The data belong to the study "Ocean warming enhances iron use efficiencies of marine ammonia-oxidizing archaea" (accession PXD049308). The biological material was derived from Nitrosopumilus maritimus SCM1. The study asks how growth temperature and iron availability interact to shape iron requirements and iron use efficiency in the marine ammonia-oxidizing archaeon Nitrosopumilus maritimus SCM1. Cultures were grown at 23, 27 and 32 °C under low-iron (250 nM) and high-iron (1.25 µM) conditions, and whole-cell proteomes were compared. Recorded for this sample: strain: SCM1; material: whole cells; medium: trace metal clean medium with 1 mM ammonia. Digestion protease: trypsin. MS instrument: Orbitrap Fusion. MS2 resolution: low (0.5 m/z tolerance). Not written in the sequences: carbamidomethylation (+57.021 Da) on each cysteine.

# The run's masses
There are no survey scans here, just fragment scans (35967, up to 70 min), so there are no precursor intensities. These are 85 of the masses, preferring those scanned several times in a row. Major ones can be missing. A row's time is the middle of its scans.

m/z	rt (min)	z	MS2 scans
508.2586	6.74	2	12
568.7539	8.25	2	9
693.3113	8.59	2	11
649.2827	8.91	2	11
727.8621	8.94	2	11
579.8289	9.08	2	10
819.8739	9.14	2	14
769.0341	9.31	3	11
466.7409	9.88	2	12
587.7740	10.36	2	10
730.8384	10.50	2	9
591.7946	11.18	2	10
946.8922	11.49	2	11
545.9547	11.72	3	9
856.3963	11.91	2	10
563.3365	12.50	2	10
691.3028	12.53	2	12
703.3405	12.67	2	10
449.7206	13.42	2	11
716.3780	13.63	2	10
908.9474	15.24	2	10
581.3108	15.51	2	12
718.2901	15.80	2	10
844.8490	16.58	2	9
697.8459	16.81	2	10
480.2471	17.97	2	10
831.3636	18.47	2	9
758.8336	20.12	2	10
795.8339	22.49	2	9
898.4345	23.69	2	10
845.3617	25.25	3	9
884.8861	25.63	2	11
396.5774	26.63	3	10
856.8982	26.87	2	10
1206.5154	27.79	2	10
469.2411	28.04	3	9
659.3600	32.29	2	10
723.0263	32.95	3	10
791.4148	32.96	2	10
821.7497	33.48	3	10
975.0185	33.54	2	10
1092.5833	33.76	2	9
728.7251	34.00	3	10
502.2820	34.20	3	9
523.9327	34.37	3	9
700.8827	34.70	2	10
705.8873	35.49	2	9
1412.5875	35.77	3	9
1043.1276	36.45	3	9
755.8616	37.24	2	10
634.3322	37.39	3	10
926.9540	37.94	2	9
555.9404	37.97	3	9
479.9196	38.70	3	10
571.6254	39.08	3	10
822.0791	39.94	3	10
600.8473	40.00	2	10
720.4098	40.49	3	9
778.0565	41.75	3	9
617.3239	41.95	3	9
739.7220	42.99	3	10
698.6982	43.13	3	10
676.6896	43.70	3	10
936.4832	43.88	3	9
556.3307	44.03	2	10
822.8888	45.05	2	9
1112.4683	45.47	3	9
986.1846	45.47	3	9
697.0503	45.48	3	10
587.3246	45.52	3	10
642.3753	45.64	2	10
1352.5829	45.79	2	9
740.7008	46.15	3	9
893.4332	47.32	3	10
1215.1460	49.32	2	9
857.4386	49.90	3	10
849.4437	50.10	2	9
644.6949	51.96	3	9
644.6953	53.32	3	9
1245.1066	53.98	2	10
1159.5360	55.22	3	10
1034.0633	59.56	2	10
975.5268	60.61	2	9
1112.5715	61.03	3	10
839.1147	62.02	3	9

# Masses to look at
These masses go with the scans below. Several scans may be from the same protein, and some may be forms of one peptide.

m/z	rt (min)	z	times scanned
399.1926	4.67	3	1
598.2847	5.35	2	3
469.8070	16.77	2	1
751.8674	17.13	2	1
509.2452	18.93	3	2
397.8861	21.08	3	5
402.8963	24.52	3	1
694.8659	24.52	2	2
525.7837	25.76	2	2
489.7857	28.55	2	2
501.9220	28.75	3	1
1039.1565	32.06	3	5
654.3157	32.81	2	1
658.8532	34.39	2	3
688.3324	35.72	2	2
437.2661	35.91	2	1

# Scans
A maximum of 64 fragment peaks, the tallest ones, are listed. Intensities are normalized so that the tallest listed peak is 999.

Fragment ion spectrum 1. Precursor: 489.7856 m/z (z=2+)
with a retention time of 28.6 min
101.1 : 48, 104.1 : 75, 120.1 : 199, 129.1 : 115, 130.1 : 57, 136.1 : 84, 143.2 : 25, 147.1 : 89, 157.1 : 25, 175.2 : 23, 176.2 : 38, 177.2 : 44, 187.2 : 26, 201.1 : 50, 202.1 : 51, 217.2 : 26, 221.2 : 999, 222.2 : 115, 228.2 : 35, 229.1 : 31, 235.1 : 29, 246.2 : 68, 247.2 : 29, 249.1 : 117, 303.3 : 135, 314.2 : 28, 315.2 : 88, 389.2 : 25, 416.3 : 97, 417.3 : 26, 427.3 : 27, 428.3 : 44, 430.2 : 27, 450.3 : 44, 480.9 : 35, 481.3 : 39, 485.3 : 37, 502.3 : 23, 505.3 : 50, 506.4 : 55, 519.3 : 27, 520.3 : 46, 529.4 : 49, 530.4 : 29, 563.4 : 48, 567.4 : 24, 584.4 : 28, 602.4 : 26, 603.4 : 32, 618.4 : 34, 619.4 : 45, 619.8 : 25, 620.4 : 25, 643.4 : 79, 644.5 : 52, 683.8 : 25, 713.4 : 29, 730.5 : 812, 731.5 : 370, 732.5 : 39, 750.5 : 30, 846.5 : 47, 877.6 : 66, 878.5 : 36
Sequence: TFSNLLGVK (high, 99%)
Fragment matches:
101.1 : 48 unknown, 104.1 : 75 unknown, 120.1 : 199 immonium F, 129.1 : 115 y1-H2O, 130.1 : 57 unknown, 136.1 : 84 unknown, 143.2 : 25 unknown, 147.1 : 89 y1, 157.1 : 25 unknown, 175.2 : 23 unknown, 176.2 : 38 unknown, 177.2 : 44 unknown, 187.2 : 26 unknown, 201.1 : 50 unknown, 202.1 : 51 unknown, 217.2 : 26 unknown, 221.2 : 999 a2, 222.2 : 115 unknown, 228.2 : 35 y2-H2O, 229.1 : 31 unknown, 235.1 : 29 unknown, 246.2 : 68 y2, 247.2 : 29 unknown, 249.1 : 117 b2, 303.3 : 135 y3, 314.2 : 28 unknown, 315.2 : 88 unknown, 389.2 : 25 unknown, 416.3 : 97 y4, 417.3 : 26 y4 13C, 427.3 : 27 unknown, 428.3 : 44 unknown, 430.2 : 27 unknown, 450.3 : 44 b4, 480.9 : 35 unknown, 481.3 : 39 unknown, 485.3 : 37 unknown, 502.3 : 23 unknown, 505.3 : 50 unknown, 506.4 : 55 unknown, 519.3 : 27 unknown, 520.3 : 46 unknown, 529.4 : 49 y5, 530.4 : 29 unknown, 563.4 : 48 b5, 567.4 : 24 unknown, 584.4 : 28 unknown, 602.4 : 26 unknown, 603.4 : 32 unknown, 618.4 : 34 unknown, 619.4 : 45 unknown, 619.8 : 25 unknown, 620.4 : 25 unknown, 643.4 : 79 y6, 644.5 : 52 unknown, 683.8 : 25 unknown, 713.4 : 29 y7-NH3, 730.5 : 812 y7, 731.5 : 370 y7 13C, 732.5 : 39 unknown, 750.5 : 30 unknown, 846.5 : 47 unknown, 877.6 : 66 y8, 878.5 : 36 y8 13C

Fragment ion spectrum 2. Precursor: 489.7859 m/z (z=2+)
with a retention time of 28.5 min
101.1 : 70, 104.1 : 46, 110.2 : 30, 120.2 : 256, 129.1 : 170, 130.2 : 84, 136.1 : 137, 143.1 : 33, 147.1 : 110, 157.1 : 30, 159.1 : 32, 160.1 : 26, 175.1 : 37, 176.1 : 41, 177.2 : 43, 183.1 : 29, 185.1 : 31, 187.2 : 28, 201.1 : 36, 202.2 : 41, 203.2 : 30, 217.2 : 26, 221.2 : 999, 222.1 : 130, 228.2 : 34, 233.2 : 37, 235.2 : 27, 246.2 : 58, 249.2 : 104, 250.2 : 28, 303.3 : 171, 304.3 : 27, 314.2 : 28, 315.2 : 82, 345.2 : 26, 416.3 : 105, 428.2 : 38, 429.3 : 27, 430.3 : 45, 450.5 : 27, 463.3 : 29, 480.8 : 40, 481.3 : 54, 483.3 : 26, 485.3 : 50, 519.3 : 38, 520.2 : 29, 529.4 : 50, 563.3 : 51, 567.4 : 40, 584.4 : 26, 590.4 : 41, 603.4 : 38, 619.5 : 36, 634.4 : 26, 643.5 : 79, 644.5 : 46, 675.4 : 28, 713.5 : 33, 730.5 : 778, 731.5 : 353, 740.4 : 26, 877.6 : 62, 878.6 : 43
Same precursor as scan 1 and at about the same time. Shared peaks include that scan's y1, y2, y3, y4, y5, y6, y7 and y8.
Sequence: TFSNLLGVK (high, 99%)
Fragment matches:
101.1 : 70 unknown, 104.1 : 46 unknown, 110.2 : 30 unknown, 120.2 : 256 immonium F, 129.1 : 170 y1-H2O, 130.2 : 84 unknown, 136.1 : 137 unknown, 143.1 : 33 unknown, 147.1 : 110 y1, 157.1 : 30 unknown, 159.1 : 32 unknown, 160.1 : 26 unknown, 175.1 : 37 unknown, 176.1 : 41 unknown, 177.2 : 43 unknown, 183.1 : 29 unknown, 185.1 : 31 unknown, 187.2 : 28 unknown, 201.1 : 36 unknown, 202.2 : 41 unknown, 203.2 : 30 unknown, 217.2 : 26 unknown, 221.2 : 999 a2, 222.1 : 130 unknown, 228.2 : 34 y2-H2O, 233.2 : 37 unknown, 235.2 : 27 unknown, 246.2 : 58 y2, 249.2 : 104 b2, 250.2 : 28 unknown, 303.3 : 171 y3, 304.3 : 27 unknown, 314.2 : 28 unknown, 315.2 : 82 unknown, 345.2 : 26 unknown, 416.3 : 105 y4, 428.2 : 38 unknown, 429.3 : 27 unknown, 430.3 : 45 unknown, 450.5 : 27 unknown, 463.3 : 29 unknown, 480.8 : 40 unknown, 481.3 : 54 unknown, 483.3 : 26 unknown, 485.3 : 50 unknown, 519.3 : 38 unknown, 520.2 : 29 unknown, 529.4 : 50 y5, 563.3 : 51 b5, 567.4 : 40 unknown, 584.4 : 26 unknown, 590.4 : 41 unknown, 603.4 : 38 unknown, 619.5 : 36 unknown, 634.4 : 26 unknown, 643.5 : 79 y6, 644.5 : 46 unknown, 675.4 : 28 unknown, 713.5 : 33 y7-NH3, 730.5 : 778 y7, 731.5 : 353 y7 13C, 740.4 : 26 unknown, 877.6 : 62 y8, 878.6 : 43 y8 13C

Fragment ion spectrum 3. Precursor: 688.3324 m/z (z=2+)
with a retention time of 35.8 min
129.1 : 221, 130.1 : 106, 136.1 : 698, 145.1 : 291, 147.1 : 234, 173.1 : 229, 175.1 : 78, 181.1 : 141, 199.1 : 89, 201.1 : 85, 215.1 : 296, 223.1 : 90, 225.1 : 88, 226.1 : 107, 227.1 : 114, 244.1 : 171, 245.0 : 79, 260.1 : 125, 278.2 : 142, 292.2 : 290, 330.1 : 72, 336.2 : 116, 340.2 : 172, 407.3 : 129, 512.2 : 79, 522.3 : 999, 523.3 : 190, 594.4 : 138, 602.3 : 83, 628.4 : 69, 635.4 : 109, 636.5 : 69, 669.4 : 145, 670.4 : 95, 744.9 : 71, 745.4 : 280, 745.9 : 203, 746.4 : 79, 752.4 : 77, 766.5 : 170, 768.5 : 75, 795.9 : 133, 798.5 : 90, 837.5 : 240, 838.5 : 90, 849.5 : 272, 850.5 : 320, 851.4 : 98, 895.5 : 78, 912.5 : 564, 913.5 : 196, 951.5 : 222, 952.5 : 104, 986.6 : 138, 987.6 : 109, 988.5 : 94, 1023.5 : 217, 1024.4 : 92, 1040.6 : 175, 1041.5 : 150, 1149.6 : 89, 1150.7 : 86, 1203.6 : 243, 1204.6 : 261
Sequence: TAYQNEFDFLK (high, 99%)
Fragment matches:
129.1 : 221 y1-H2O, 130.1 : 106 unknown, 136.1 : 698 immonium Y, 145.1 : 291 a2, 147.1 : 234 y1, 173.1 : 229 b2, 175.1 : 78 unknown, 181.1 : 141 unknown, 199.1 : 89 unknown, 201.1 : 85 unknown, 215.1 : 296 unknown, 223.1 : 90 unknown, 225.1 : 88 unknown, 226.1 : 107 unknown, 227.1 : 114 unknown, 244.1 : 171 unknown, 245.0 : 79 unknown, 260.1 : 125 y2, 278.2 : 142 unknown, 292.2 : 290 unknown, 330.1 : 72 unknown, 336.2 : 116 b3, 340.2 : 172 unknown, 407.3 : 129 y3, 512.2 : 79 unknown, 522.3 : 999 y4, 523.3 : 190 y4 13C, 594.4 : 138 unknown, 602.3 : 83 y9^2, 628.4 : 69 unknown, 635.4 : 109 unknown, 636.5 : 69 unknown, 669.4 : 145 y5, 670.4 : 95 unknown, 744.9 : 71 unknown, 745.4 : 280 unknown, 745.9 : 203 unknown, 746.4 : 79 unknown, 752.4 : 77 unknown, 766.5 : 170 unknown, 768.5 : 75 unknown, 795.9 : 133 unknown, 798.5 : 90 y6, 837.5 : 240 unknown, 838.5 : 90 unknown, 849.5 : 272 unknown, 850.5 : 320 unknown, 851.4 : 98 unknown, 895.5 : 78 y7-NH3, 912.5 : 564 y7, 913.5 : 196 y7 13C, 951.5 : 222 b8-H2O, 952.5 : 104 b8-H2O 13C, 986.6 : 138 unknown, 987.6 : 109 unknown, 988.5 : 94 unknown, 1023.5 : 217 y8-NH3, 1024.4 : 92 y8-NH3 13C, 1040.6 : 175 y8, 1041.5 : 150 unknown, 1149.6 : 89 unknown, 1150.7 : 86 unknown, 1203.6 : 243 y9, 1204.6 : 261 unknown

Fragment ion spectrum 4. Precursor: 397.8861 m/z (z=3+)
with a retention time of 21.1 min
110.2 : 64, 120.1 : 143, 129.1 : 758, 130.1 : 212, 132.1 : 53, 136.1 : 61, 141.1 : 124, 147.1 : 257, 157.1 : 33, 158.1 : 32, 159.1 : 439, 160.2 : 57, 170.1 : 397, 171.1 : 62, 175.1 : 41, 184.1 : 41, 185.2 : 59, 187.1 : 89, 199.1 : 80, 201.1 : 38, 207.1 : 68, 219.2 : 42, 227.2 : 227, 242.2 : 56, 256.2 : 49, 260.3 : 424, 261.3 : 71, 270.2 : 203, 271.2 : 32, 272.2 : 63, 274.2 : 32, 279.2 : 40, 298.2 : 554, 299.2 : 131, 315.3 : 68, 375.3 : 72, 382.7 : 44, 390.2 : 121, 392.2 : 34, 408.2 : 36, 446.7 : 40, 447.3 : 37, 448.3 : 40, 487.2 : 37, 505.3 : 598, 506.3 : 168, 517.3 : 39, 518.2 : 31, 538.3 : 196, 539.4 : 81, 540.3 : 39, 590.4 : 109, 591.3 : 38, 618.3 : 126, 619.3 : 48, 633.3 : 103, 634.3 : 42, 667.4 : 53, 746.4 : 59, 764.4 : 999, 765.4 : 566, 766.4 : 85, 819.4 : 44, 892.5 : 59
Sequence: IWKPEYDLK (high, 99%)
Fragment matches:
110.2 : 64 unknown, 120.1 : 143 unknown, 129.1 : 758 y1-H2O, 130.1 : 212 unknown, 132.1 : 53 unknown, 136.1 : 61 immonium Y, 141.1 : 124 unknown, 147.1 : 257 y1, 157.1 : 33 unknown, 158.1 : 32 unknown, 159.1 : 439 immonium W, 160.2 : 57 unknown, 170.1 : 397 unknown, 171.1 : 62 unknown, 175.1 : 41 unknown, 184.1 : 41 unknown, 185.2 : 59 unknown, 187.1 : 89 unknown, 199.1 : 80 unknown, 201.1 : 38 unknown, 207.1 : 68 unknown, 219.2 : 42 unknown, 227.2 : 227 unknown, 242.2 : 56 y2-H2O, 256.2 : 49 unknown, 260.3 : 424 y2, 261.3 : 71 unknown, 270.2 : 203 unknown, 271.2 : 32 unknown, 272.2 : 63 a2, 274.2 : 32 unknown, 279.2 : 40 unknown, 298.2 : 554 y7^3, 299.2 : 131 unknown, 315.3 : 68 unknown, 375.3 : 72 y3, 382.7 : 44 y6^2, 390.2 : 121 unknown, 392.2 : 34 unknown, 408.2 : 36 unknown, 446.7 : 40 unknown, 447.3 : 37 unknown, 448.3 : 40 unknown, 487.2 : 37 unknown, 505.3 : 598 unknown, 506.3 : 168 unknown, 517.3 : 39 unknown, 518.2 : 31 unknown, 538.3 : 196 y4, 539.4 : 81 y4 13C, 540.3 : 39 unknown, 590.4 : 109 unknown, 591.3 : 38 unknown, 618.3 : 126 unknown, 619.3 : 48 unknown, 633.3 : 103 unknown, 634.3 : 42 unknown, 667.4 : 53 y5, 746.4 : 59 unknown, 764.4 : 999 y6, 765.4 : 566 y6 13C, 766.4 : 85 unknown, 819.4 : 44 unknown, 892.5 : 59 y7

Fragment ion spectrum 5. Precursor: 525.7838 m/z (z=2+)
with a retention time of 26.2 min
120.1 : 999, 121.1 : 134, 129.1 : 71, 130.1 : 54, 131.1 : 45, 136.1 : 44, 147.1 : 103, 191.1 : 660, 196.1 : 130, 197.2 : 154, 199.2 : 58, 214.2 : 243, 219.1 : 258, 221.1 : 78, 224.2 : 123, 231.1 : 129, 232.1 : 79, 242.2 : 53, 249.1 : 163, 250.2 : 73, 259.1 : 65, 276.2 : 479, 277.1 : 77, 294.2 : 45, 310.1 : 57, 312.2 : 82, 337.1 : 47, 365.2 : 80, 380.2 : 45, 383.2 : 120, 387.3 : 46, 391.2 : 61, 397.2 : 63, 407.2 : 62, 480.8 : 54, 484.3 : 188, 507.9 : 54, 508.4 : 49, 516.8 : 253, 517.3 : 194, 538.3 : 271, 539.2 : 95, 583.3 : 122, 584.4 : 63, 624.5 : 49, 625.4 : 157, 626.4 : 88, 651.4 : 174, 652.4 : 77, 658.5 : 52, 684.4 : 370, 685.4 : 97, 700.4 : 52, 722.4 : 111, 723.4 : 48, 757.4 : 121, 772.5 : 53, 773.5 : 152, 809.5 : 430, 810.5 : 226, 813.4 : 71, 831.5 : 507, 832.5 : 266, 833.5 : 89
Sequence: QLSAIFDTR (high, 99%)
Fragment matches:
120.1 : 999 immonium F, 121.1 : 134 unknown, 129.1 : 71 unknown, 130.1 : 54 unknown, 131.1 : 45 unknown, 136.1 : 44 unknown, 147.1 : 103 unknown, 191.1 : 660 unknown, 196.1 : 130 unknown, 197.2 : 154 unknown, 199.2 : 58 unknown, 214.2 : 243 a2, 219.1 : 258 unknown, 221.1 : 78 unknown, 224.2 : 123 b2-H2O, 231.1 : 129 unknown, 232.1 : 79 unknown, 242.2 : 53 b2, 249.1 : 163 unknown, 250.2 : 73 unknown, 259.1 : 65 y2-NH3, 276.2 : 479 y2, 277.1 : 77 unknown, 294.2 : 45 unknown, 310.1 : 57 unknown, 312.2 : 82 b3-NH3, 337.1 : 47 unknown, 365.2 : 80 unknown, 380.2 : 45 unknown, 383.2 : 120 b4-NH3, 387.3 : 46 unknown, 391.2 : 61 y3, 397.2 : 63 unknown, 407.2 : 62 unknown, 480.8 : 54 unknown, 484.3 : 188 unknown, 507.9 : 54 unknown, 508.4 : 49 unknown, 516.8 : 253 precursor-H2O^2, 517.3 : 194 unknown, 538.3 : 271 y4, 539.2 : 95 y4 13C, 583.3 : 122 unknown, 584.4 : 63 unknown, 624.5 : 49 unknown, 625.4 : 157 unknown, 626.4 : 88 unknown, 651.4 : 174 y5, 652.4 : 77 y5 13C, 658.5 : 52 unknown, 684.4 : 370 unknown, 685.4 : 97 unknown, 700.4 : 52 unknown, 722.4 : 111 y6, 723.4 : 48 y6 13C, 757.4 : 121 b7-H2O, 772.5 : 53 unknown, 773.5 : 152 unknown, 809.5 : 430 y7, 810.5 : 226 y7 13C, 813.4 : 71 unknown, 831.5 : 507 unknown, 832.5 : 266 unknown, 833.5 : 89 unknown

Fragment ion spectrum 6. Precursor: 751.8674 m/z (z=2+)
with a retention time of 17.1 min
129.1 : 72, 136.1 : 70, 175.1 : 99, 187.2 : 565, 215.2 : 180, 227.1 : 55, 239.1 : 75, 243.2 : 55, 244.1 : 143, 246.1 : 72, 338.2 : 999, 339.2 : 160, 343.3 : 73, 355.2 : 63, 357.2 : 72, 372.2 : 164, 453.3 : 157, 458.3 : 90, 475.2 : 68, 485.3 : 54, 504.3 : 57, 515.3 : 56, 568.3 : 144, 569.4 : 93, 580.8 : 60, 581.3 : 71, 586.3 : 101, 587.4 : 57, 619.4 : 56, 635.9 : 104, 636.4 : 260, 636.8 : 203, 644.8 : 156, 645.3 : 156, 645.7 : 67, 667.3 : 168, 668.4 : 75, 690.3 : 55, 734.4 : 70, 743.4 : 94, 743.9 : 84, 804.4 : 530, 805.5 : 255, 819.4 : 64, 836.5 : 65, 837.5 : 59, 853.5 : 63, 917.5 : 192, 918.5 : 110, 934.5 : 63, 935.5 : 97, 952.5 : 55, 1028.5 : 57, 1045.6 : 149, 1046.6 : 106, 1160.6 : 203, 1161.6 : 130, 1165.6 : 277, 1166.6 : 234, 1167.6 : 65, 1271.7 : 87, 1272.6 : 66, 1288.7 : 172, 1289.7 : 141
Sequence: TIQDQIHVDDYR (high, 99%)
Fragment matches:
129.1 : 72 unknown, 136.1 : 70 immonium Y, 175.1 : 99 y1, 187.2 : 565 a2, 215.2 : 180 b2, 227.1 : 55 unknown, 239.1 : 75 unknown, 243.2 : 55 unknown, 244.1 : 143 unknown, 246.1 : 72 unknown, 338.2 : 999 y2, 339.2 : 160 unknown, 343.3 : 73 b3, 355.2 : 63 unknown, 357.2 : 72 unknown, 372.2 : 164 unknown, 453.3 : 157 y3, 458.3 : 90 b4, 475.2 : 68 unknown, 485.3 : 54 unknown, 504.3 : 57 unknown, 515.3 : 56 unknown, 568.3 : 144 y4 or b5-H2O, 569.4 : 93 unknown, 580.8 : 60 y9^2, 581.3 : 71 unknown, 586.3 : 101 b5, 587.4 : 57 unknown, 619.4 : 56 unknown, 635.9 : 104 y10-H2O^2, 636.4 : 260 unknown, 636.8 : 203 unknown, 644.8 : 156 y10^2, 645.3 : 156 unknown, 645.7 : 67 unknown, 667.3 : 168 y5, 668.4 : 75 y5 13C, 690.3 : 55 unknown, 734.4 : 70 unknown, 743.4 : 94 unknown, 743.9 : 84 unknown, 804.4 : 530 y6, 805.5 : 255 y6 13C, 819.4 : 64 b7-NH3, 836.5 : 65 b7, 837.5 : 59 unknown, 853.5 : 63 unknown, 917.5 : 192 y7, 918.5 : 110 unknown, 934.5 : 63 unknown, 935.5 : 97 b8, 952.5 : 55 unknown, 1028.5 : 57 y8-NH3, 1045.6 : 149 y8, 1046.6 : 106 y8 13C, 1160.6 : 203 y9, 1161.6 : 130 y9 13C, 1165.6 : 277 b10, 1166.6 : 234 b10 13C, 1167.6 : 65 unknown, 1271.7 : 87 y10-NH3, 1272.6 : 66 y10-NH3 13C, 1288.7 : 172 y10, 1289.7 : 141 y10 13C

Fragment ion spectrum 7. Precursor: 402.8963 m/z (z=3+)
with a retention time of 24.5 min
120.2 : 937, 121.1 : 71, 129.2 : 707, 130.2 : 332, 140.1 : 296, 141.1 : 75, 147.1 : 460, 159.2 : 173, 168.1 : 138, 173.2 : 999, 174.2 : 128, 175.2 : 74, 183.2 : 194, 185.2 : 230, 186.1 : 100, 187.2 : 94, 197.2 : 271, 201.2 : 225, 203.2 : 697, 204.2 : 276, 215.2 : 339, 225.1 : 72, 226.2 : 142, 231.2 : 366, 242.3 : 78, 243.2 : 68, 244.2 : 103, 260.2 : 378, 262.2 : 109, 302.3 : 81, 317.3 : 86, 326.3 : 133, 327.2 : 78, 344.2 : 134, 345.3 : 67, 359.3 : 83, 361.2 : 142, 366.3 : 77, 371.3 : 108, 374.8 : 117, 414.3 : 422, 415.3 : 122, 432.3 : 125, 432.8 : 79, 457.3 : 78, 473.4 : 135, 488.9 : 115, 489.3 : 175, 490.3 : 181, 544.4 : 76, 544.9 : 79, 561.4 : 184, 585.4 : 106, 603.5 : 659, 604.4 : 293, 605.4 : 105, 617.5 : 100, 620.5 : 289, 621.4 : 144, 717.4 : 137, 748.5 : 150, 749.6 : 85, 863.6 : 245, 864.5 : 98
Sequence: TELDKFNVLK (high, 99%)
Fragment matches:
120.2 : 937 immonium F, 121.1 : 71 unknown, 129.2 : 707 y1-H2O, 130.2 : 332 unknown, 140.1 : 296 unknown, 141.1 : 75 unknown, 147.1 : 460 y1, 159.2 : 173 unknown, 168.1 : 138 unknown, 173.2 : 999 unknown, 174.2 : 128 unknown, 175.2 : 74 unknown, 183.2 : 194 unknown, 185.2 : 230 unknown, 186.1 : 100 unknown, 187.2 : 94 unknown, 197.2 : 271 unknown, 201.2 : 225 unknown, 203.2 : 697 a2, 204.2 : 276 unknown, 215.2 : 339 unknown, 225.1 : 72 unknown, 226.2 : 142 unknown, 231.2 : 366 b2, 242.3 : 78 y2-H2O, 243.2 : 68 unknown, 244.2 : 103 unknown, 260.2 : 378 y2, 262.2 : 109 unknown, 302.3 : 81 unknown, 317.3 : 86 unknown, 326.3 : 133 b3-H2O or y8^3, 327.2 : 78 unknown, 344.2 : 134 b3, 345.3 : 67 unknown, 359.3 : 83 y3, 361.2 : 142 unknown, 366.3 : 77 unknown, 371.3 : 108 unknown, 374.8 : 117 y6^2, 414.3 : 422 unknown, 415.3 : 122 unknown, 432.3 : 125 y7^2, 432.8 : 79 unknown, 457.3 : 78 unknown, 473.4 : 135 y4, 488.9 : 115 y8^2, 489.3 : 175 unknown, 490.3 : 181 unknown, 544.4 : 76 y9-H2O^2, 544.9 : 79 unknown, 561.4 : 184 unknown, 585.4 : 106 unknown, 603.5 : 659 unknown, 604.4 : 293 unknown, 605.4 : 105 unknown, 617.5 : 100 unknown, 620.5 : 289 y5, 621.4 : 144 y5 13C, 717.4 : 137 unknown, 748.5 : 150 y6, 749.6 : 85 y6 13C, 863.6 : 245 y7, 864.5 : 98 y7 13C

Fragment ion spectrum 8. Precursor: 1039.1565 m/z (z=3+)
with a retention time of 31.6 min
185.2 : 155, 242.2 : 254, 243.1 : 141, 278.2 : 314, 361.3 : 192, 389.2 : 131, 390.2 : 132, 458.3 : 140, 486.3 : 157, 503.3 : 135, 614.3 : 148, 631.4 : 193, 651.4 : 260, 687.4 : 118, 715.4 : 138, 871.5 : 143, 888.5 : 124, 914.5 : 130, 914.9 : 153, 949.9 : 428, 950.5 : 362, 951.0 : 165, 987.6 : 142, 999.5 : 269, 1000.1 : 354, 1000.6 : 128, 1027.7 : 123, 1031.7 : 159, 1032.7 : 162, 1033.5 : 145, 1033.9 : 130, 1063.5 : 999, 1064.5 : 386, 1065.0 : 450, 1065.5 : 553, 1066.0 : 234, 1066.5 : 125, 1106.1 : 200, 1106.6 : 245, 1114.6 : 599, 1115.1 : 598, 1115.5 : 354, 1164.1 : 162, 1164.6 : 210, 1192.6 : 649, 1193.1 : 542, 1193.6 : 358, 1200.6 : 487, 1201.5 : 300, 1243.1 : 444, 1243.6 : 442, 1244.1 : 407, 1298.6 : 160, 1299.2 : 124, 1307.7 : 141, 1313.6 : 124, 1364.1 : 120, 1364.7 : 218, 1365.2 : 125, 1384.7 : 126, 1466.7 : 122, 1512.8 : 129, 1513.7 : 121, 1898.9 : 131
Sequence: IAGFNQTGVVMVANNSGAAIHPEADEEDMK (high, 99%)
Fragment matches:
185.2 : 155 b2, 242.2 : 254 b3, 243.1 : 141 unknown, 278.2 : 314 y2, 361.3 : 192 a4, 389.2 : 131 b4, 390.2 : 132 unknown, 458.3 : 140 unknown, 486.3 : 157 b5-NH3, 503.3 : 135 b5, 614.3 : 148 b6-NH3, 631.4 : 193 b6, 651.4 : 260 y5, 687.4 : 118 unknown, 715.4 : 138 b7-NH3, 871.5 : 143 b9-NH3, 888.5 : 124 b9, 914.5 : 130 y17^2, 914.9 : 153 unknown, 949.9 : 428 y18^2, 950.5 : 362 unknown, 951.0 : 165 unknown, 987.6 : 142 b10, 999.5 : 269 y19^2, 1000.1 : 354 unknown, 1000.6 : 128 unknown, 1027.7 : 123 unknown, 1031.7 : 159 unknown, 1032.7 : 162 unknown, 1033.5 : 145 unknown, 1033.9 : 130 unknown, 1063.5 : 999 y9, 1064.5 : 386 y9 13C, 1065.0 : 450 y20^2, 1065.5 : 553 unknown, 1066.0 : 234 unknown, 1066.5 : 125 unknown, 1106.1 : 200 unknown, 1106.6 : 245 unknown, 1114.6 : 599 y21^2, 1115.1 : 598 unknown, 1115.5 : 354 unknown, 1164.1 : 162 y22^2, 1164.6 : 210 unknown, 1192.6 : 649 y23^2, 1193.1 : 542 unknown, 1193.6 : 358 unknown, 1200.6 : 487 y10, 1201.5 : 300 y10 13C, 1243.1 : 444 y24^2, 1243.6 : 442 unknown, 1244.1 : 407 unknown, 1298.6 : 160 unknown, 1299.2 : 124 unknown, 1307.7 : 141 unknown, 1313.6 : 124 y11, 1364.1 : 120 y26^2, 1364.7 : 218 unknown, 1365.2 : 125 unknown, 1384.7 : 126 y12, 1466.7 : 122 unknown, 1512.8 : 129 y14, 1513.7 : 121 y14 13C, 1898.9 : 131 y18

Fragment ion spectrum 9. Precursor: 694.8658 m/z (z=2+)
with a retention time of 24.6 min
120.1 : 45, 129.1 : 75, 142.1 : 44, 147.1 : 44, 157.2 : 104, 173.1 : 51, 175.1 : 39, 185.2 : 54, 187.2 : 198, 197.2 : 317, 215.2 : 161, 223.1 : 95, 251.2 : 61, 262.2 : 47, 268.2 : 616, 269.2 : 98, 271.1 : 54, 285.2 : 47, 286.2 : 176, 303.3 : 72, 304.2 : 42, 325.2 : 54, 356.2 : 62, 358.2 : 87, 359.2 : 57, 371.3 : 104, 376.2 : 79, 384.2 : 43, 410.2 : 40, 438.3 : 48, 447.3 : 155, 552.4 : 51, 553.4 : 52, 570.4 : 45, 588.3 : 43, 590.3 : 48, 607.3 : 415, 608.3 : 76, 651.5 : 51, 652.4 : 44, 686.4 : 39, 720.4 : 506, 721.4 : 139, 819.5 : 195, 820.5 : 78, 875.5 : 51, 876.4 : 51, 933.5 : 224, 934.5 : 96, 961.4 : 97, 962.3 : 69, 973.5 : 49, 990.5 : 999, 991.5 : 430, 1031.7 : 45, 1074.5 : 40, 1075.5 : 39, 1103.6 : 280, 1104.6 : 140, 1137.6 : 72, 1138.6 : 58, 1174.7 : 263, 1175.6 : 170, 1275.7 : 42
Sequence: LTALGNVICANDK (high, 99%)
Fragment matches:
120.1 : 45 unknown, 129.1 : 75 y1-H2O, 142.1 : 44 unknown, 147.1 : 44 y1, 157.2 : 104 unknown, 173.1 : 51 unknown, 175.1 : 39 unknown, 185.2 : 54 unknown, 187.2 : 198 a2, 197.2 : 317 b2-H2O, 215.2 : 161 b2, 223.1 : 95 unknown, 251.2 : 61 unknown, 262.2 : 47 y2, 268.2 : 616 b3-H2O, 269.2 : 98 unknown, 271.1 : 54 unknown, 285.2 : 47 unknown, 286.2 : 176 b3, 303.3 : 72 unknown, 304.2 : 42 unknown, 325.2 : 54 unknown, 356.2 : 62 unknown, 358.2 : 87 y3-H2O, 359.2 : 57 unknown, 371.3 : 104 a4, 376.2 : 79 y3, 384.2 : 43 unknown, 410.2 : 40 y7^2, 438.3 : 48 b5-H2O, 447.3 : 155 y4, 552.4 : 51 unknown, 553.4 : 52 b6-NH3, 570.4 : 45 b6, 588.3 : 43 unknown, 590.3 : 48 y5-NH3, 607.3 : 415 y5, 608.3 : 76 y5 13C, 651.5 : 51 b7-H2O, 652.4 : 44 unknown, 686.4 : 39 unknown, 720.4 : 506 y6, 721.4 : 139 y6 13C, 819.5 : 195 y7, 820.5 : 78 y7 13C, 875.5 : 51 unknown, 876.4 : 51 unknown, 933.5 : 224 y8, 934.5 : 96 y8 13C, 961.4 : 97 unknown, 962.3 : 69 unknown, 973.5 : 49 y9-NH3, 990.5 : 999 y9, 991.5 : 430 y9 13C, 1031.7 : 45 unknown, 1074.5 : 40 unknown, 1075.5 : 39 unknown, 1103.6 : 280 y10, 1104.6 : 140 y10 13C, 1137.6 : 72 unknown, 1138.6 : 58 unknown, 1174.7 : 263 y11, 1175.6 : 170 y11 13C, 1275.7 : 42 y12

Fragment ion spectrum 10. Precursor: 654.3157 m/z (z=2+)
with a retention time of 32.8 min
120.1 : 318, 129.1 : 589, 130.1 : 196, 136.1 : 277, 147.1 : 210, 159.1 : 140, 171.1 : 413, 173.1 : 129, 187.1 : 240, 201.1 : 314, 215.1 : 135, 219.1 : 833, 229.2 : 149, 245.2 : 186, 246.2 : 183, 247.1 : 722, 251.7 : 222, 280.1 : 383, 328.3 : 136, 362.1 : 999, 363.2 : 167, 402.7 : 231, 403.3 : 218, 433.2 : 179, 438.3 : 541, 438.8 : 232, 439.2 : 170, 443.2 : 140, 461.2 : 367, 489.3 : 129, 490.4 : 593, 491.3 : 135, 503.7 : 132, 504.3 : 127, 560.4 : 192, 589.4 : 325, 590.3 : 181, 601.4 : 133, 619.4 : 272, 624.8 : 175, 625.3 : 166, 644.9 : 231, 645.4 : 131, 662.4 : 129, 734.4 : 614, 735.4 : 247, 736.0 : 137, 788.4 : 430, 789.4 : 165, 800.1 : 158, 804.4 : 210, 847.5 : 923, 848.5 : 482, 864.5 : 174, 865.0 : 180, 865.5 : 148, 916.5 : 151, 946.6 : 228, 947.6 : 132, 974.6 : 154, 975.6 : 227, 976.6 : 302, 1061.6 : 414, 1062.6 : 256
Sequence: DMDVIDEPFVK (high, 99%)
Fragment matches:
120.1 : 318 immonium F, 129.1 : 589 y1-H2O, 130.1 : 196 unknown, 136.1 : 277 unknown, 147.1 : 210 y1, 159.1 : 140 unknown, 171.1 : 413 unknown, 173.1 : 129 unknown, 187.1 : 240 unknown, 201.1 : 314 unknown, 215.1 : 135 unknown, 219.1 : 833 a2, 229.2 : 149 y2-NH3 or b2-H2O, 245.2 : 186 unknown, 246.2 : 183 unknown, 247.1 : 722 b2, 251.7 : 222 unknown, 280.1 : 383 unknown, 328.3 : 136 unknown, 362.1 : 999 b3, 363.2 : 167 b3 13C, 402.7 : 231 unknown, 403.3 : 218 unknown, 433.2 : 179 a4, 438.3 : 541 unknown, 438.8 : 232 unknown, 439.2 : 170 unknown, 443.2 : 140 b4-H2O, 461.2 : 367 b4, 489.3 : 129 unknown, 490.4 : 593 y4, 491.3 : 135 y4 13C, 503.7 : 132 unknown, 504.3 : 127 unknown, 560.4 : 192 unknown, 589.4 : 325 unknown, 590.3 : 181 unknown, 601.4 : 133 y5-H2O, 619.4 : 272 y5, 624.8 : 175 unknown, 625.3 : 166 unknown, 644.9 : 231 unknown, 645.4 : 131 precursor-H2O^2, 662.4 : 129 unknown, 734.4 : 614 y6, 735.4 : 247 y6 13C, 736.0 : 137 unknown, 788.4 : 430 unknown, 789.4 : 165 unknown, 800.1 : 158 unknown, 804.4 : 210 unknown, 847.5 : 923 y7, 848.5 : 482 y7 13C, 864.5 : 174 unknown, 865.0 : 180 unknown, 865.5 : 148 unknown, 916.5 : 151 unknown, 946.6 : 228 y8, 947.6 : 132 y8 13C, 974.6 : 154 unknown, 975.6 : 227 unknown, 976.6 : 302 unknown, 1061.6 : 414 y9, 1062.6 : 256 y9 13C

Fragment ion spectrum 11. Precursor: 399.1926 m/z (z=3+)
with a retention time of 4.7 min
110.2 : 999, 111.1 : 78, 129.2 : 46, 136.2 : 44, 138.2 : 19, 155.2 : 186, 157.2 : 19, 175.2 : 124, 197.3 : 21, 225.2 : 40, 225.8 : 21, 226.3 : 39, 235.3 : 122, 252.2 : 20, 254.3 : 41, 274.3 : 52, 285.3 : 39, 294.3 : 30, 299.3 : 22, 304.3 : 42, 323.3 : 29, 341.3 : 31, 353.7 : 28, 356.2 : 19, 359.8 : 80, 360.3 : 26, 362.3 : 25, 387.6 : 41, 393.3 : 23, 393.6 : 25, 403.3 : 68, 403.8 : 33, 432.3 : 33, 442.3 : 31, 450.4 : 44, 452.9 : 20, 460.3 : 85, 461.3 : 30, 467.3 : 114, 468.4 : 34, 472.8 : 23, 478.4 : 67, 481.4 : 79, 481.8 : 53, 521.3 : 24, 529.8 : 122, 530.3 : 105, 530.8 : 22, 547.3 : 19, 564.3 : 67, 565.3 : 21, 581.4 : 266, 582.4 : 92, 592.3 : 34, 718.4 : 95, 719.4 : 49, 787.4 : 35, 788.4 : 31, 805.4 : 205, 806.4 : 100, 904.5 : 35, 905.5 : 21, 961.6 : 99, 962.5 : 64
Sequence: HPGVSHNYER (high, 99%)
Fragment matches:
110.2 : 999 immonium H, 111.1 : 78 unknown, 129.2 : 46 unknown, 136.2 : 44 immonium Y, 138.2 : 19 unknown, 155.2 : 186 unknown, 157.2 : 19 y1-H2O, 175.2 : 124 y1, 197.3 : 21 unknown, 225.2 : 40 unknown, 225.8 : 21 unknown, 226.3 : 39 unknown, 235.3 : 122 b2, 252.2 : 20 unknown, 254.3 : 41 unknown, 274.3 : 52 b3-H2O, 285.3 : 39 unknown, 294.3 : 30 unknown, 299.3 : 22 unknown, 304.3 : 42 y2, 323.3 : 29 unknown, 341.3 : 31 unknown, 353.7 : 28 unknown, 356.2 : 19 unknown, 359.8 : 80 y5^2, 360.3 : 26 unknown, 362.3 : 25 unknown, 387.6 : 41 unknown, 393.3 : 23 unknown, 393.6 : 25 unknown, 403.3 : 68 y6^2, 403.8 : 33 unknown, 432.3 : 33 unknown, 442.3 : 31 unknown, 450.4 : 44 unknown, 452.9 : 20 y7^2, 460.3 : 85 b5-H2O, 461.3 : 30 b5-H2O 13C, 467.3 : 114 y3, 468.4 : 34 y3 13C, 472.8 : 23 unknown, 478.4 : 67 b5, 481.4 : 79 y8^2, 481.8 : 53 unknown, 521.3 : 24 unknown, 529.8 : 122 y9^2, 530.3 : 105 unknown, 530.8 : 22 unknown, 547.3 : 19 unknown, 564.3 : 67 y4-NH3, 565.3 : 21 y4-NH3 13C, 581.4 : 266 y4, 582.4 : 92 y4 13C, 592.3 : 34 unknown, 718.4 : 95 y5, 719.4 : 49 y5 13C, 787.4 : 35 y6-H2O, 788.4 : 31 unknown, 805.4 : 205 y6, 806.4 : 100 y6 13C, 904.5 : 35 y7, 905.5 : 21 y7 13C, 961.6 : 99 y8, 962.5 : 64 y8 13C

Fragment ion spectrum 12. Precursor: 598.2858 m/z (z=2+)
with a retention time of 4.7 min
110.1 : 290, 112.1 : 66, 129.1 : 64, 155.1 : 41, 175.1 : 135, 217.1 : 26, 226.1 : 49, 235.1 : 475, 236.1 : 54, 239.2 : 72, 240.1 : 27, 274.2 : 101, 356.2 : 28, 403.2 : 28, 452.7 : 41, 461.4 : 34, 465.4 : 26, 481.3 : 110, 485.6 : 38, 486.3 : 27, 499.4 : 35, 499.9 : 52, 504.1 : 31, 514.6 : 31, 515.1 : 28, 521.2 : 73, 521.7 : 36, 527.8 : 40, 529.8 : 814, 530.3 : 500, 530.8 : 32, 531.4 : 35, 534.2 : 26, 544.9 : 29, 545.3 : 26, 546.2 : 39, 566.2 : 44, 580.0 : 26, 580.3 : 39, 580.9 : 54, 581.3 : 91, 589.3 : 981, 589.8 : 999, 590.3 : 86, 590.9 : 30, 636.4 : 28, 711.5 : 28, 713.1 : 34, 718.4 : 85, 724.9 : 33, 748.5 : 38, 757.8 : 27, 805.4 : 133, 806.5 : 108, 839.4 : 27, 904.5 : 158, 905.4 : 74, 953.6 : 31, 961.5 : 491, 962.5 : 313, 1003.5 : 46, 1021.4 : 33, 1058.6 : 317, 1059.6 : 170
Same neutral mass as scan 11, at another charge and at about the same time. Shared peaks include that scan's y4, y5, y6, y6^2, y7, y8, y8^2 and y9^2.
Sequence: HPGVSHNYER (high, 99%)
Fragment matches:
110.1 : 290 unknown, 112.1 : 66 unknown, 129.1 : 64 unknown, 155.1 : 41 unknown, 175.1 : 135 y1, 217.1 : 26 b2-H2O, 226.1 : 49 unknown, 235.1 : 475 b2, 236.1 : 54 unknown, 239.2 : 72 unknown, 240.1 : 27 unknown, 274.2 : 101 b3-H2O, 356.2 : 28 unknown, 403.2 : 28 y6^2, 452.7 : 41 unknown, 461.4 : 34 unknown, 465.4 : 26 unknown, 481.3 : 110 y8^2, 485.6 : 38 unknown, 486.3 : 27 unknown, 499.4 : 35 unknown, 499.9 : 52 unknown, 504.1 : 31 unknown, 514.6 : 31 unknown, 515.1 : 28 unknown, 521.2 : 73 unknown, 521.7 : 36 unknown, 527.8 : 40 unknown, 529.8 : 814 y9^2, 530.3 : 500 unknown, 530.8 : 32 unknown, 531.4 : 35 unknown, 534.2 : 26 unknown, 544.9 : 29 unknown, 545.3 : 26 unknown, 546.2 : 39 unknown, 566.2 : 44 unknown, 580.0 : 26 unknown, 580.3 : 39 unknown, 580.9 : 54 unknown, 581.3 : 91 y4, 589.3 : 981 precursor-H2O^2, 589.8 : 999 unknown, 590.3 : 86 unknown, 590.9 : 30 unknown, 636.4 : 28 unknown, 711.5 : 28 b7-H2O, 713.1 : 34 unknown, 718.4 : 85 y5, 724.9 : 33 unknown, 748.5 : 38 unknown, 757.8 : 27 unknown, 805.4 : 133 y6, 806.5 : 108 unknown, 839.4 : 27 unknown, 904.5 : 158 y7, 905.4 : 74 y7 13C, 953.6 : 31 unknown, 961.5 : 491 y8, 962.5 : 313 y8 13C, 1003.5 : 46 b9-H2O, 1021.4 : 33 b9, 1058.6 : 317 y9, 1059.6 : 170 y9 13C

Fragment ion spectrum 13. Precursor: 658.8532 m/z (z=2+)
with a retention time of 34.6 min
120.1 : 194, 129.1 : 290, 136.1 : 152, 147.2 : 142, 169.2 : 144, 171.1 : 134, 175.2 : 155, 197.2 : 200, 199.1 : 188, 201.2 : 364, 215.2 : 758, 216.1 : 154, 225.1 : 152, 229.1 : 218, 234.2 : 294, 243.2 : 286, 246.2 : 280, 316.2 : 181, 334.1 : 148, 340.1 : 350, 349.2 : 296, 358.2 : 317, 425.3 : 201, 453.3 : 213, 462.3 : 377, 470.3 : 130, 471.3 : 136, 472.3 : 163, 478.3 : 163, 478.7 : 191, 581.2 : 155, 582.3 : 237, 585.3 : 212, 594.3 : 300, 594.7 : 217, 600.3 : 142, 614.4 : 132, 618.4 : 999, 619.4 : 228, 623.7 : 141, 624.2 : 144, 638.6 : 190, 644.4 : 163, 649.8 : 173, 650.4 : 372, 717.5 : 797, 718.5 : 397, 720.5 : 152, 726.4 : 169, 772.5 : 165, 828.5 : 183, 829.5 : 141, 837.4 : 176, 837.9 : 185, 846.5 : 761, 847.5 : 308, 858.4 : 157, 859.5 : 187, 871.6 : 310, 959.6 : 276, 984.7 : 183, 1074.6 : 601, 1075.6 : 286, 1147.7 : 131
Sequence: ELDLEVGVLDSK (high, 99%)
Fragment matches:
120.1 : 194 unknown, 129.1 : 290 y1-H2O, 136.1 : 152 unknown, 147.2 : 142 y1, 169.2 : 144 unknown, 171.1 : 134 unknown, 175.2 : 155 unknown, 197.2 : 200 unknown, 199.1 : 188 unknown, 201.2 : 364 unknown, 215.2 : 758 a2, 216.1 : 154 unknown, 225.1 : 152 b2-H2O, 229.1 : 218 unknown, 234.2 : 294 y2, 243.2 : 286 b2, 246.2 : 280 unknown, 316.2 : 181 unknown, 334.1 : 148 unknown, 340.1 : 350 b3-H2O, 349.2 : 296 y3, 358.2 : 317 b3, 425.3 : 201 unknown, 453.3 : 213 b4-H2O, 462.3 : 377 y4, 470.3 : 130 unknown, 471.3 : 136 b4, 472.3 : 163 unknown, 478.3 : 163 unknown, 478.7 : 191 unknown, 581.2 : 155 unknown, 582.3 : 237 b5-H2O, 585.3 : 212 unknown, 594.3 : 300 y11^2, 594.7 : 217 unknown, 600.3 : 142 b5, 614.4 : 132 unknown, 618.4 : 999 y6, 619.4 : 228 y6 13C, 623.7 : 141 unknown, 624.2 : 144 unknown, 638.6 : 190 unknown, 644.4 : 163 unknown, 649.8 : 173 precursor-H2O^2, 650.4 : 372 unknown, 717.5 : 797 y7, 718.5 : 397 y7 13C, 720.5 : 152 unknown, 726.4 : 169 unknown, 772.5 : 165 unknown, 828.5 : 183 y8-H2O, 829.5 : 141 unknown, 837.4 : 176 b8-H2O, 837.9 : 185 unknown, 846.5 : 761 y8, 847.5 : 308 y8 13C, 858.4 : 157 unknown, 859.5 : 187 unknown, 871.6 : 310 unknown, 959.6 : 276 y9, 984.7 : 183 unknown, 1074.6 : 601 y10, 1075.6 : 286 y10 13C, 1147.7 : 131 unknown

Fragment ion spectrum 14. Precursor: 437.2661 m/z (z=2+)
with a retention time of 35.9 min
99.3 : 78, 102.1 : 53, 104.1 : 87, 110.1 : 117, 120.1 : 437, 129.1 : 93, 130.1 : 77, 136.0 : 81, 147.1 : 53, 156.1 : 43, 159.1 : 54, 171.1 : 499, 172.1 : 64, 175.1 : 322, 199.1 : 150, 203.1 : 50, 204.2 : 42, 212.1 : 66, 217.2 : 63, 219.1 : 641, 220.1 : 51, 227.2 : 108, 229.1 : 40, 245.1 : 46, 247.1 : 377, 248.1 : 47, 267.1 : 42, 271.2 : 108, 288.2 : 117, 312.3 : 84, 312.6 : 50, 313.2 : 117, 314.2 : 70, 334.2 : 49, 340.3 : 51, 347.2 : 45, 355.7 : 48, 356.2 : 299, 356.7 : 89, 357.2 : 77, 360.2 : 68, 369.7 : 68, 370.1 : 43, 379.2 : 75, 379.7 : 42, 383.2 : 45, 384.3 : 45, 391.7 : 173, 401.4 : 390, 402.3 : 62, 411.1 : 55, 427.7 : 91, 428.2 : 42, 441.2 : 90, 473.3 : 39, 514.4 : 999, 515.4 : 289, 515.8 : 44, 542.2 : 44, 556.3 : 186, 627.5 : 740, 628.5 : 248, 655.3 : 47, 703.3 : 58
Sequence: DMILILR (high, 99%)
Fragment matches:
99.3 : 78 unknown, 102.1 : 53 unknown, 104.1 : 87 immonium M, 110.1 : 117 unknown, 120.1 : 437 unknown, 129.1 : 93 unknown, 130.1 : 77 unknown, 136.0 : 81 unknown, 147.1 : 53 unknown, 156.1 : 43 unknown, 159.1 : 54 unknown, 171.1 : 499 unknown, 172.1 : 64 unknown, 175.1 : 322 y1, 199.1 : 150 unknown, 203.1 : 50 unknown, 204.2 : 42 unknown, 212.1 : 66 unknown, 217.2 : 63 unknown, 219.1 : 641 a2, 220.1 : 51 unknown, 227.2 : 108 unknown, 229.1 : 40 b2-H2O, 245.1 : 46 unknown, 247.1 : 377 b2, 248.1 : 47 unknown, 267.1 : 42 unknown, 271.2 : 108 y2-NH3, 288.2 : 117 y2, 312.3 : 84 unknown, 312.6 : 50 unknown, 313.2 : 117 unknown, 314.2 : 70 unknown, 334.2 : 49 unknown, 340.3 : 51 unknown, 347.2 : 45 unknown, 355.7 : 48 unknown, 356.2 : 299 unknown, 356.7 : 89 unknown, 357.2 : 77 unknown, 360.2 : 68 b3, 369.7 : 68 unknown, 370.1 : 43 unknown, 379.2 : 75 unknown, 379.7 : 42 unknown, 383.2 : 45 unknown, 384.3 : 45 unknown, 391.7 : 173 unknown, 401.4 : 390 y3, 402.3 : 62 y3 13C, 411.1 : 55 unknown, 427.7 : 91 unknown, 428.2 : 42 unknown, 441.2 : 90 unknown, 473.3 : 39 b4, 514.4 : 999 y4, 515.4 : 289 y4 13C, 515.8 : 44 unknown, 542.2 : 44 unknown, 556.3 : 186 unknown, 627.5 : 740 y5, 628.5 : 248 y5 13C, 655.3 : 47 unknown, 703.3 : 58 unknown

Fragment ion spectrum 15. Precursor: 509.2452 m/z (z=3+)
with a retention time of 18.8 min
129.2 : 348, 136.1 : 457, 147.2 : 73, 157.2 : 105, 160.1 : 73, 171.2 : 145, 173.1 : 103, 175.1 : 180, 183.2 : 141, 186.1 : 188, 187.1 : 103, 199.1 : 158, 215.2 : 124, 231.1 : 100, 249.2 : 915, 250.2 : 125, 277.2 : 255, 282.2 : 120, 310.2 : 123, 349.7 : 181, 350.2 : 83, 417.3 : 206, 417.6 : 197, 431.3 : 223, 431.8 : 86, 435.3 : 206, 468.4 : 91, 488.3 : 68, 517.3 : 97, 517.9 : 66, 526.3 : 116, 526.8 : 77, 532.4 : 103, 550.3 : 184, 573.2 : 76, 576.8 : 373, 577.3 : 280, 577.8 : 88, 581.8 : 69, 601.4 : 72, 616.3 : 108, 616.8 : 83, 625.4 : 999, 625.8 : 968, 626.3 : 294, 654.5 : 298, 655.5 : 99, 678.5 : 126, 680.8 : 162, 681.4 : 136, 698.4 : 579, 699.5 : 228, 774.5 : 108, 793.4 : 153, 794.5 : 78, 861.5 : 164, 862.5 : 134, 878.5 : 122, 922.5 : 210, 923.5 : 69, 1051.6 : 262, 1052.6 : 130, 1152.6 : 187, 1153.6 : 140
Sequence: FEPTEEDKDFIR (high, 99%)
Fragment matches:
129.2 : 348 unknown, 136.1 : 457 unknown, 147.2 : 73 unknown, 157.2 : 105 y1-H2O, 160.1 : 73 unknown, 171.2 : 145 unknown, 173.1 : 103 unknown, 175.1 : 180 y1, 183.2 : 141 unknown, 186.1 : 188 unknown, 187.1 : 103 unknown, 199.1 : 158 unknown, 215.2 : 124 unknown, 231.1 : 100 unknown, 249.2 : 915 a2, 250.2 : 125 unknown, 277.2 : 255 b2, 282.2 : 120 unknown, 310.2 : 123 unknown, 349.7 : 181 unknown, 350.2 : 83 unknown, 417.3 : 206 y3-H2O or y10^3, 417.6 : 197 unknown, 431.3 : 223 unknown, 431.8 : 86 unknown, 435.3 : 206 y3, 468.4 : 91 unknown, 488.3 : 68 unknown, 517.3 : 97 y8-H2O^2, 517.9 : 66 unknown, 526.3 : 116 y8^2, 526.8 : 77 unknown, 532.4 : 103 y4-H2O, 550.3 : 184 y4, 573.2 : 76 unknown, 576.8 : 373 y9^2, 577.3 : 280 unknown, 577.8 : 88 unknown, 581.8 : 69 unknown, 601.4 : 72 unknown, 616.3 : 108 unknown, 616.8 : 83 unknown, 625.4 : 999 y10^2, 625.8 : 968 unknown, 626.3 : 294 unknown, 654.5 : 298 unknown, 655.5 : 99 unknown, 678.5 : 126 y5, 680.8 : 162 unknown, 681.4 : 136 unknown, 698.4 : 579 unknown, 699.5 : 228 unknown, 774.5 : 108 unknown, 793.4 : 153 y6, 794.5 : 78 y6 13C, 861.5 : 164 unknown, 862.5 : 134 unknown, 878.5 : 122 unknown, 922.5 : 210 y7, 923.5 : 69 y7 13C, 1051.6 : 262 y8, 1052.6 : 130 y8 13C, 1152.6 : 187 y9, 1153.6 : 140 y9 13C

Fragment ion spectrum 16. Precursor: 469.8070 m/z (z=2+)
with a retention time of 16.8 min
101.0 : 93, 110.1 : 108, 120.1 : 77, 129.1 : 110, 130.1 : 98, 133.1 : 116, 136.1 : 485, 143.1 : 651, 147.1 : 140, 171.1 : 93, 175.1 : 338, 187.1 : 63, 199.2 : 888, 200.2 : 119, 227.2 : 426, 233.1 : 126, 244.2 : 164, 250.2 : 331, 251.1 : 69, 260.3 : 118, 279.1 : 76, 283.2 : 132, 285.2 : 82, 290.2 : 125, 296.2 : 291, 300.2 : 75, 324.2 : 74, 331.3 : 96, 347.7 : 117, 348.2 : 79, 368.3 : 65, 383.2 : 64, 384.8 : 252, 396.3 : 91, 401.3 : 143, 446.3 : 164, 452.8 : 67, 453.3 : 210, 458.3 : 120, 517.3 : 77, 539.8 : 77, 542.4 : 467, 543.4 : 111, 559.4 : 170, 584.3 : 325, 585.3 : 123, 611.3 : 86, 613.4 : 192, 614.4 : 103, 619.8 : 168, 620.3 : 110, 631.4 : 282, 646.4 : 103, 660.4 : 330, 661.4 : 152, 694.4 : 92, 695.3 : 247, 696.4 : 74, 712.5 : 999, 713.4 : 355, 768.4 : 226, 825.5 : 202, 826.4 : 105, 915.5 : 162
Sequence: IIVAPANIK (high, 99%)
Fragment matches:
101.0 : 93 unknown, 110.1 : 108 unknown, 120.1 : 77 unknown, 129.1 : 110 y1-H2O, 130.1 : 98 unknown, 133.1 : 116 unknown, 136.1 : 485 unknown, 143.1 : 651 unknown, 147.1 : 140 y1, 171.1 : 93 unknown, 175.1 : 338 unknown, 187.1 : 63 unknown, 199.2 : 888 a2, 200.2 : 119 unknown, 227.2 : 426 b2, 233.1 : 126 unknown, 244.2 : 164 unknown, 250.2 : 331 unknown, 251.1 : 69 unknown, 260.3 : 118 y2, 279.1 : 76 unknown, 283.2 : 132 unknown, 285.2 : 82 unknown, 290.2 : 125 unknown, 296.2 : 291 unknown, 300.2 : 75 unknown, 324.2 : 74 unknown, 331.3 : 96 unknown, 347.7 : 117 unknown, 348.2 : 79 unknown, 368.3 : 65 unknown, 383.2 : 64 unknown, 384.8 : 252 unknown, 396.3 : 91 unknown, 401.3 : 143 unknown, 446.3 : 164 unknown, 452.8 : 67 unknown, 453.3 : 210 unknown, 458.3 : 120 unknown, 517.3 : 77 unknown, 539.8 : 77 unknown, 542.4 : 467 y5, 543.4 : 111 y5 13C, 559.4 : 170 unknown, 584.3 : 325 unknown, 585.3 : 123 unknown, 611.3 : 86 unknown, 613.4 : 192 y6, 614.4 : 103 y6 13C, 619.8 : 168 unknown, 620.3 : 110 unknown, 631.4 : 282 unknown, 646.4 : 103 unknown, 660.4 : 330 unknown, 661.4 : 152 unknown, 694.4 : 92 unknown, 695.3 : 247 unknown, 696.4 : 74 unknown, 712.5 : 999 y7, 713.4 : 355 y7 13C, 768.4 : 226 unknown, 825.5 : 202 y8, 826.4 : 105 y8 13C, 915.5 : 162 unknown

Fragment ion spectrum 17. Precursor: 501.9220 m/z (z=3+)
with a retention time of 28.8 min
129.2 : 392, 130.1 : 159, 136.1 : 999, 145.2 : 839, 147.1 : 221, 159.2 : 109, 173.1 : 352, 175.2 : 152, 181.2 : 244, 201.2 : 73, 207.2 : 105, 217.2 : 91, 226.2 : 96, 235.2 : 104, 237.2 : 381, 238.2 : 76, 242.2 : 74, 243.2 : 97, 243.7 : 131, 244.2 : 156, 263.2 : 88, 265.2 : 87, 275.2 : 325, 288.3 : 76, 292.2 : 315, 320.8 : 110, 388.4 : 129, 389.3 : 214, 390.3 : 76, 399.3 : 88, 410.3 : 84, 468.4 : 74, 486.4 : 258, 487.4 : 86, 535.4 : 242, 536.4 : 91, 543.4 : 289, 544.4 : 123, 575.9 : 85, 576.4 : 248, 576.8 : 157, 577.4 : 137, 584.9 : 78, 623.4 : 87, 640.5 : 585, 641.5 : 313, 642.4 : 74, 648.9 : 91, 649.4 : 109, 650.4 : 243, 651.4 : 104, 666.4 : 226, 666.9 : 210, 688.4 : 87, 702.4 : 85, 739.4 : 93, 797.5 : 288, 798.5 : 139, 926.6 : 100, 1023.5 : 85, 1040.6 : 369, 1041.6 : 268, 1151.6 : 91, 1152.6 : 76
Against scan 3, this peptide measures about 128.09 Da heavier. The peaks in common include that scan's b2 and y1. Moved by the same mass: that scan's y2 to 388.4 (y3 here), y3 to 535.4 (y4 here), y4 to 650.4 (y5 here), y5 to 797.5 (y6 here), y6 to 926.6 (y7 here).
Sequence: TAYQNEFDFLKK (high, 99%)
Fragment matches:
129.2 : 392 y1-H2O, 130.1 : 159 unknown, 136.1 : 999 immonium Y, 145.2 : 839 a2, 147.1 : 221 y1, 159.2 : 109 unknown, 173.1 : 352 b2, 175.2 : 152 unknown, 181.2 : 244 unknown, 201.2 : 73 unknown, 207.2 : 105 unknown, 217.2 : 91 unknown, 226.2 : 96 unknown, 235.2 : 104 unknown, 237.2 : 381 unknown, 238.2 : 76 unknown, 242.2 : 74 unknown, 243.2 : 97 unknown, 243.7 : 131 unknown, 244.2 : 156 unknown, 263.2 : 88 unknown, 265.2 : 87 unknown, 275.2 : 325 y2, 288.3 : 76 unknown, 292.2 : 315 unknown, 320.8 : 110 unknown, 388.4 : 129 y3, 389.3 : 214 unknown, 390.3 : 76 unknown, 399.3 : 88 y6^2, 410.3 : 84 unknown, 468.4 : 74 y11^3, 486.4 : 258 unknown, 487.4 : 86 unknown, 535.4 : 242 y4, 536.4 : 91 y4 13C, 543.4 : 289 unknown, 544.4 : 123 unknown, 575.9 : 85 y9-H2O^2, 576.4 : 248 unknown, 576.8 : 157 unknown, 577.4 : 137 unknown, 584.9 : 78 y9^2, 623.4 : 87 unknown, 640.5 : 585 unknown, 641.5 : 313 unknown, 642.4 : 74 unknown, 648.9 : 91 unknown, 649.4 : 109 unknown, 650.4 : 243 y5, 651.4 : 104 y5 13C, 666.4 : 226 y10^2, 666.9 : 210 unknown, 688.4 : 87 unknown, 702.4 : 85 unknown, 739.4 : 93 unknown, 797.5 : 288 y6, 798.5 : 139 y6 13C, 926.6 : 100 y7, 1023.5 : 85 y8-NH3, 1040.6 : 369 y8, 1041.6 : 268 y8 13C, 1151.6 : 91 y9-NH3, 1152.6 : 76 y9-NH3 13C

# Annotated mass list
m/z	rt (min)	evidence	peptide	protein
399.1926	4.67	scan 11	HPGVSHNYER	siroheme decarboxylase (A9A1Z5)
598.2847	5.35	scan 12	HPGVSHNYER	siroheme decarboxylase (A9A1Z5)
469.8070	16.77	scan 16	IIVAPANIK	Cell division protein SepF (A9A2U5)
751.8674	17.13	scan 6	TIQDQIHVDDYR	siroheme decarboxylase (A9A1Z5)
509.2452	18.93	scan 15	FEPTEEDKDFIR	siroheme decarboxylase (A9A1Z5)
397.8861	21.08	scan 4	IWKPEYDLK	Cell division protein SepF (A9A2U5)
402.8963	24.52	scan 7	TELDKFNVLK	siroheme decarboxylase (A9A1Z5)
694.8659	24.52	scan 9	LTALGNVICANDK	eif6
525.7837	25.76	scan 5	QLSAIFDTR	siroheme decarboxylase (A9A1Z5)
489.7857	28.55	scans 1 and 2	TFSNLLGVK	eif6
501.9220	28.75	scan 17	TAYQNEFDFLKK	eif6
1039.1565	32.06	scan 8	IAGFNQTGVVMVANNSGAAIHPEADEEDMK	eif6
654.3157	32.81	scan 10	DMDVIDEPFVK	siroheme decarboxylase (A9A1Z5)
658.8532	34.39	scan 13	ELDLEVGVLDSK	eif6
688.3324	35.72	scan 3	TAYQNEFDFLK	eif6
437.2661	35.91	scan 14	DMILILR	Cell division protein SepF (A9A2U5)

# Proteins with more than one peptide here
- Scans 1, 2, 3, 8, 9, 13 and 17: 6 peptides of Translation initiation factor 6 (eif6, A9A305). These scans cover residues 74-110 and 139-177 of its 221 residues.
- Scans 4, 14 and 16: 3 peptides of Cell division protein SepF (Nmar_1726, A9A2U5). These scans cover residues 31-37 and 75-92 of its 92 residues.
- Scans 5, 6, 7, 10, 11, 12 and 15: 6 peptides of siroheme decarboxylase (Nmar_0512, A9A1Z5). These scans cover residues 55-63, 91-100, 120-129, 173-184, 189-199 and 300-311 of its 341 residues.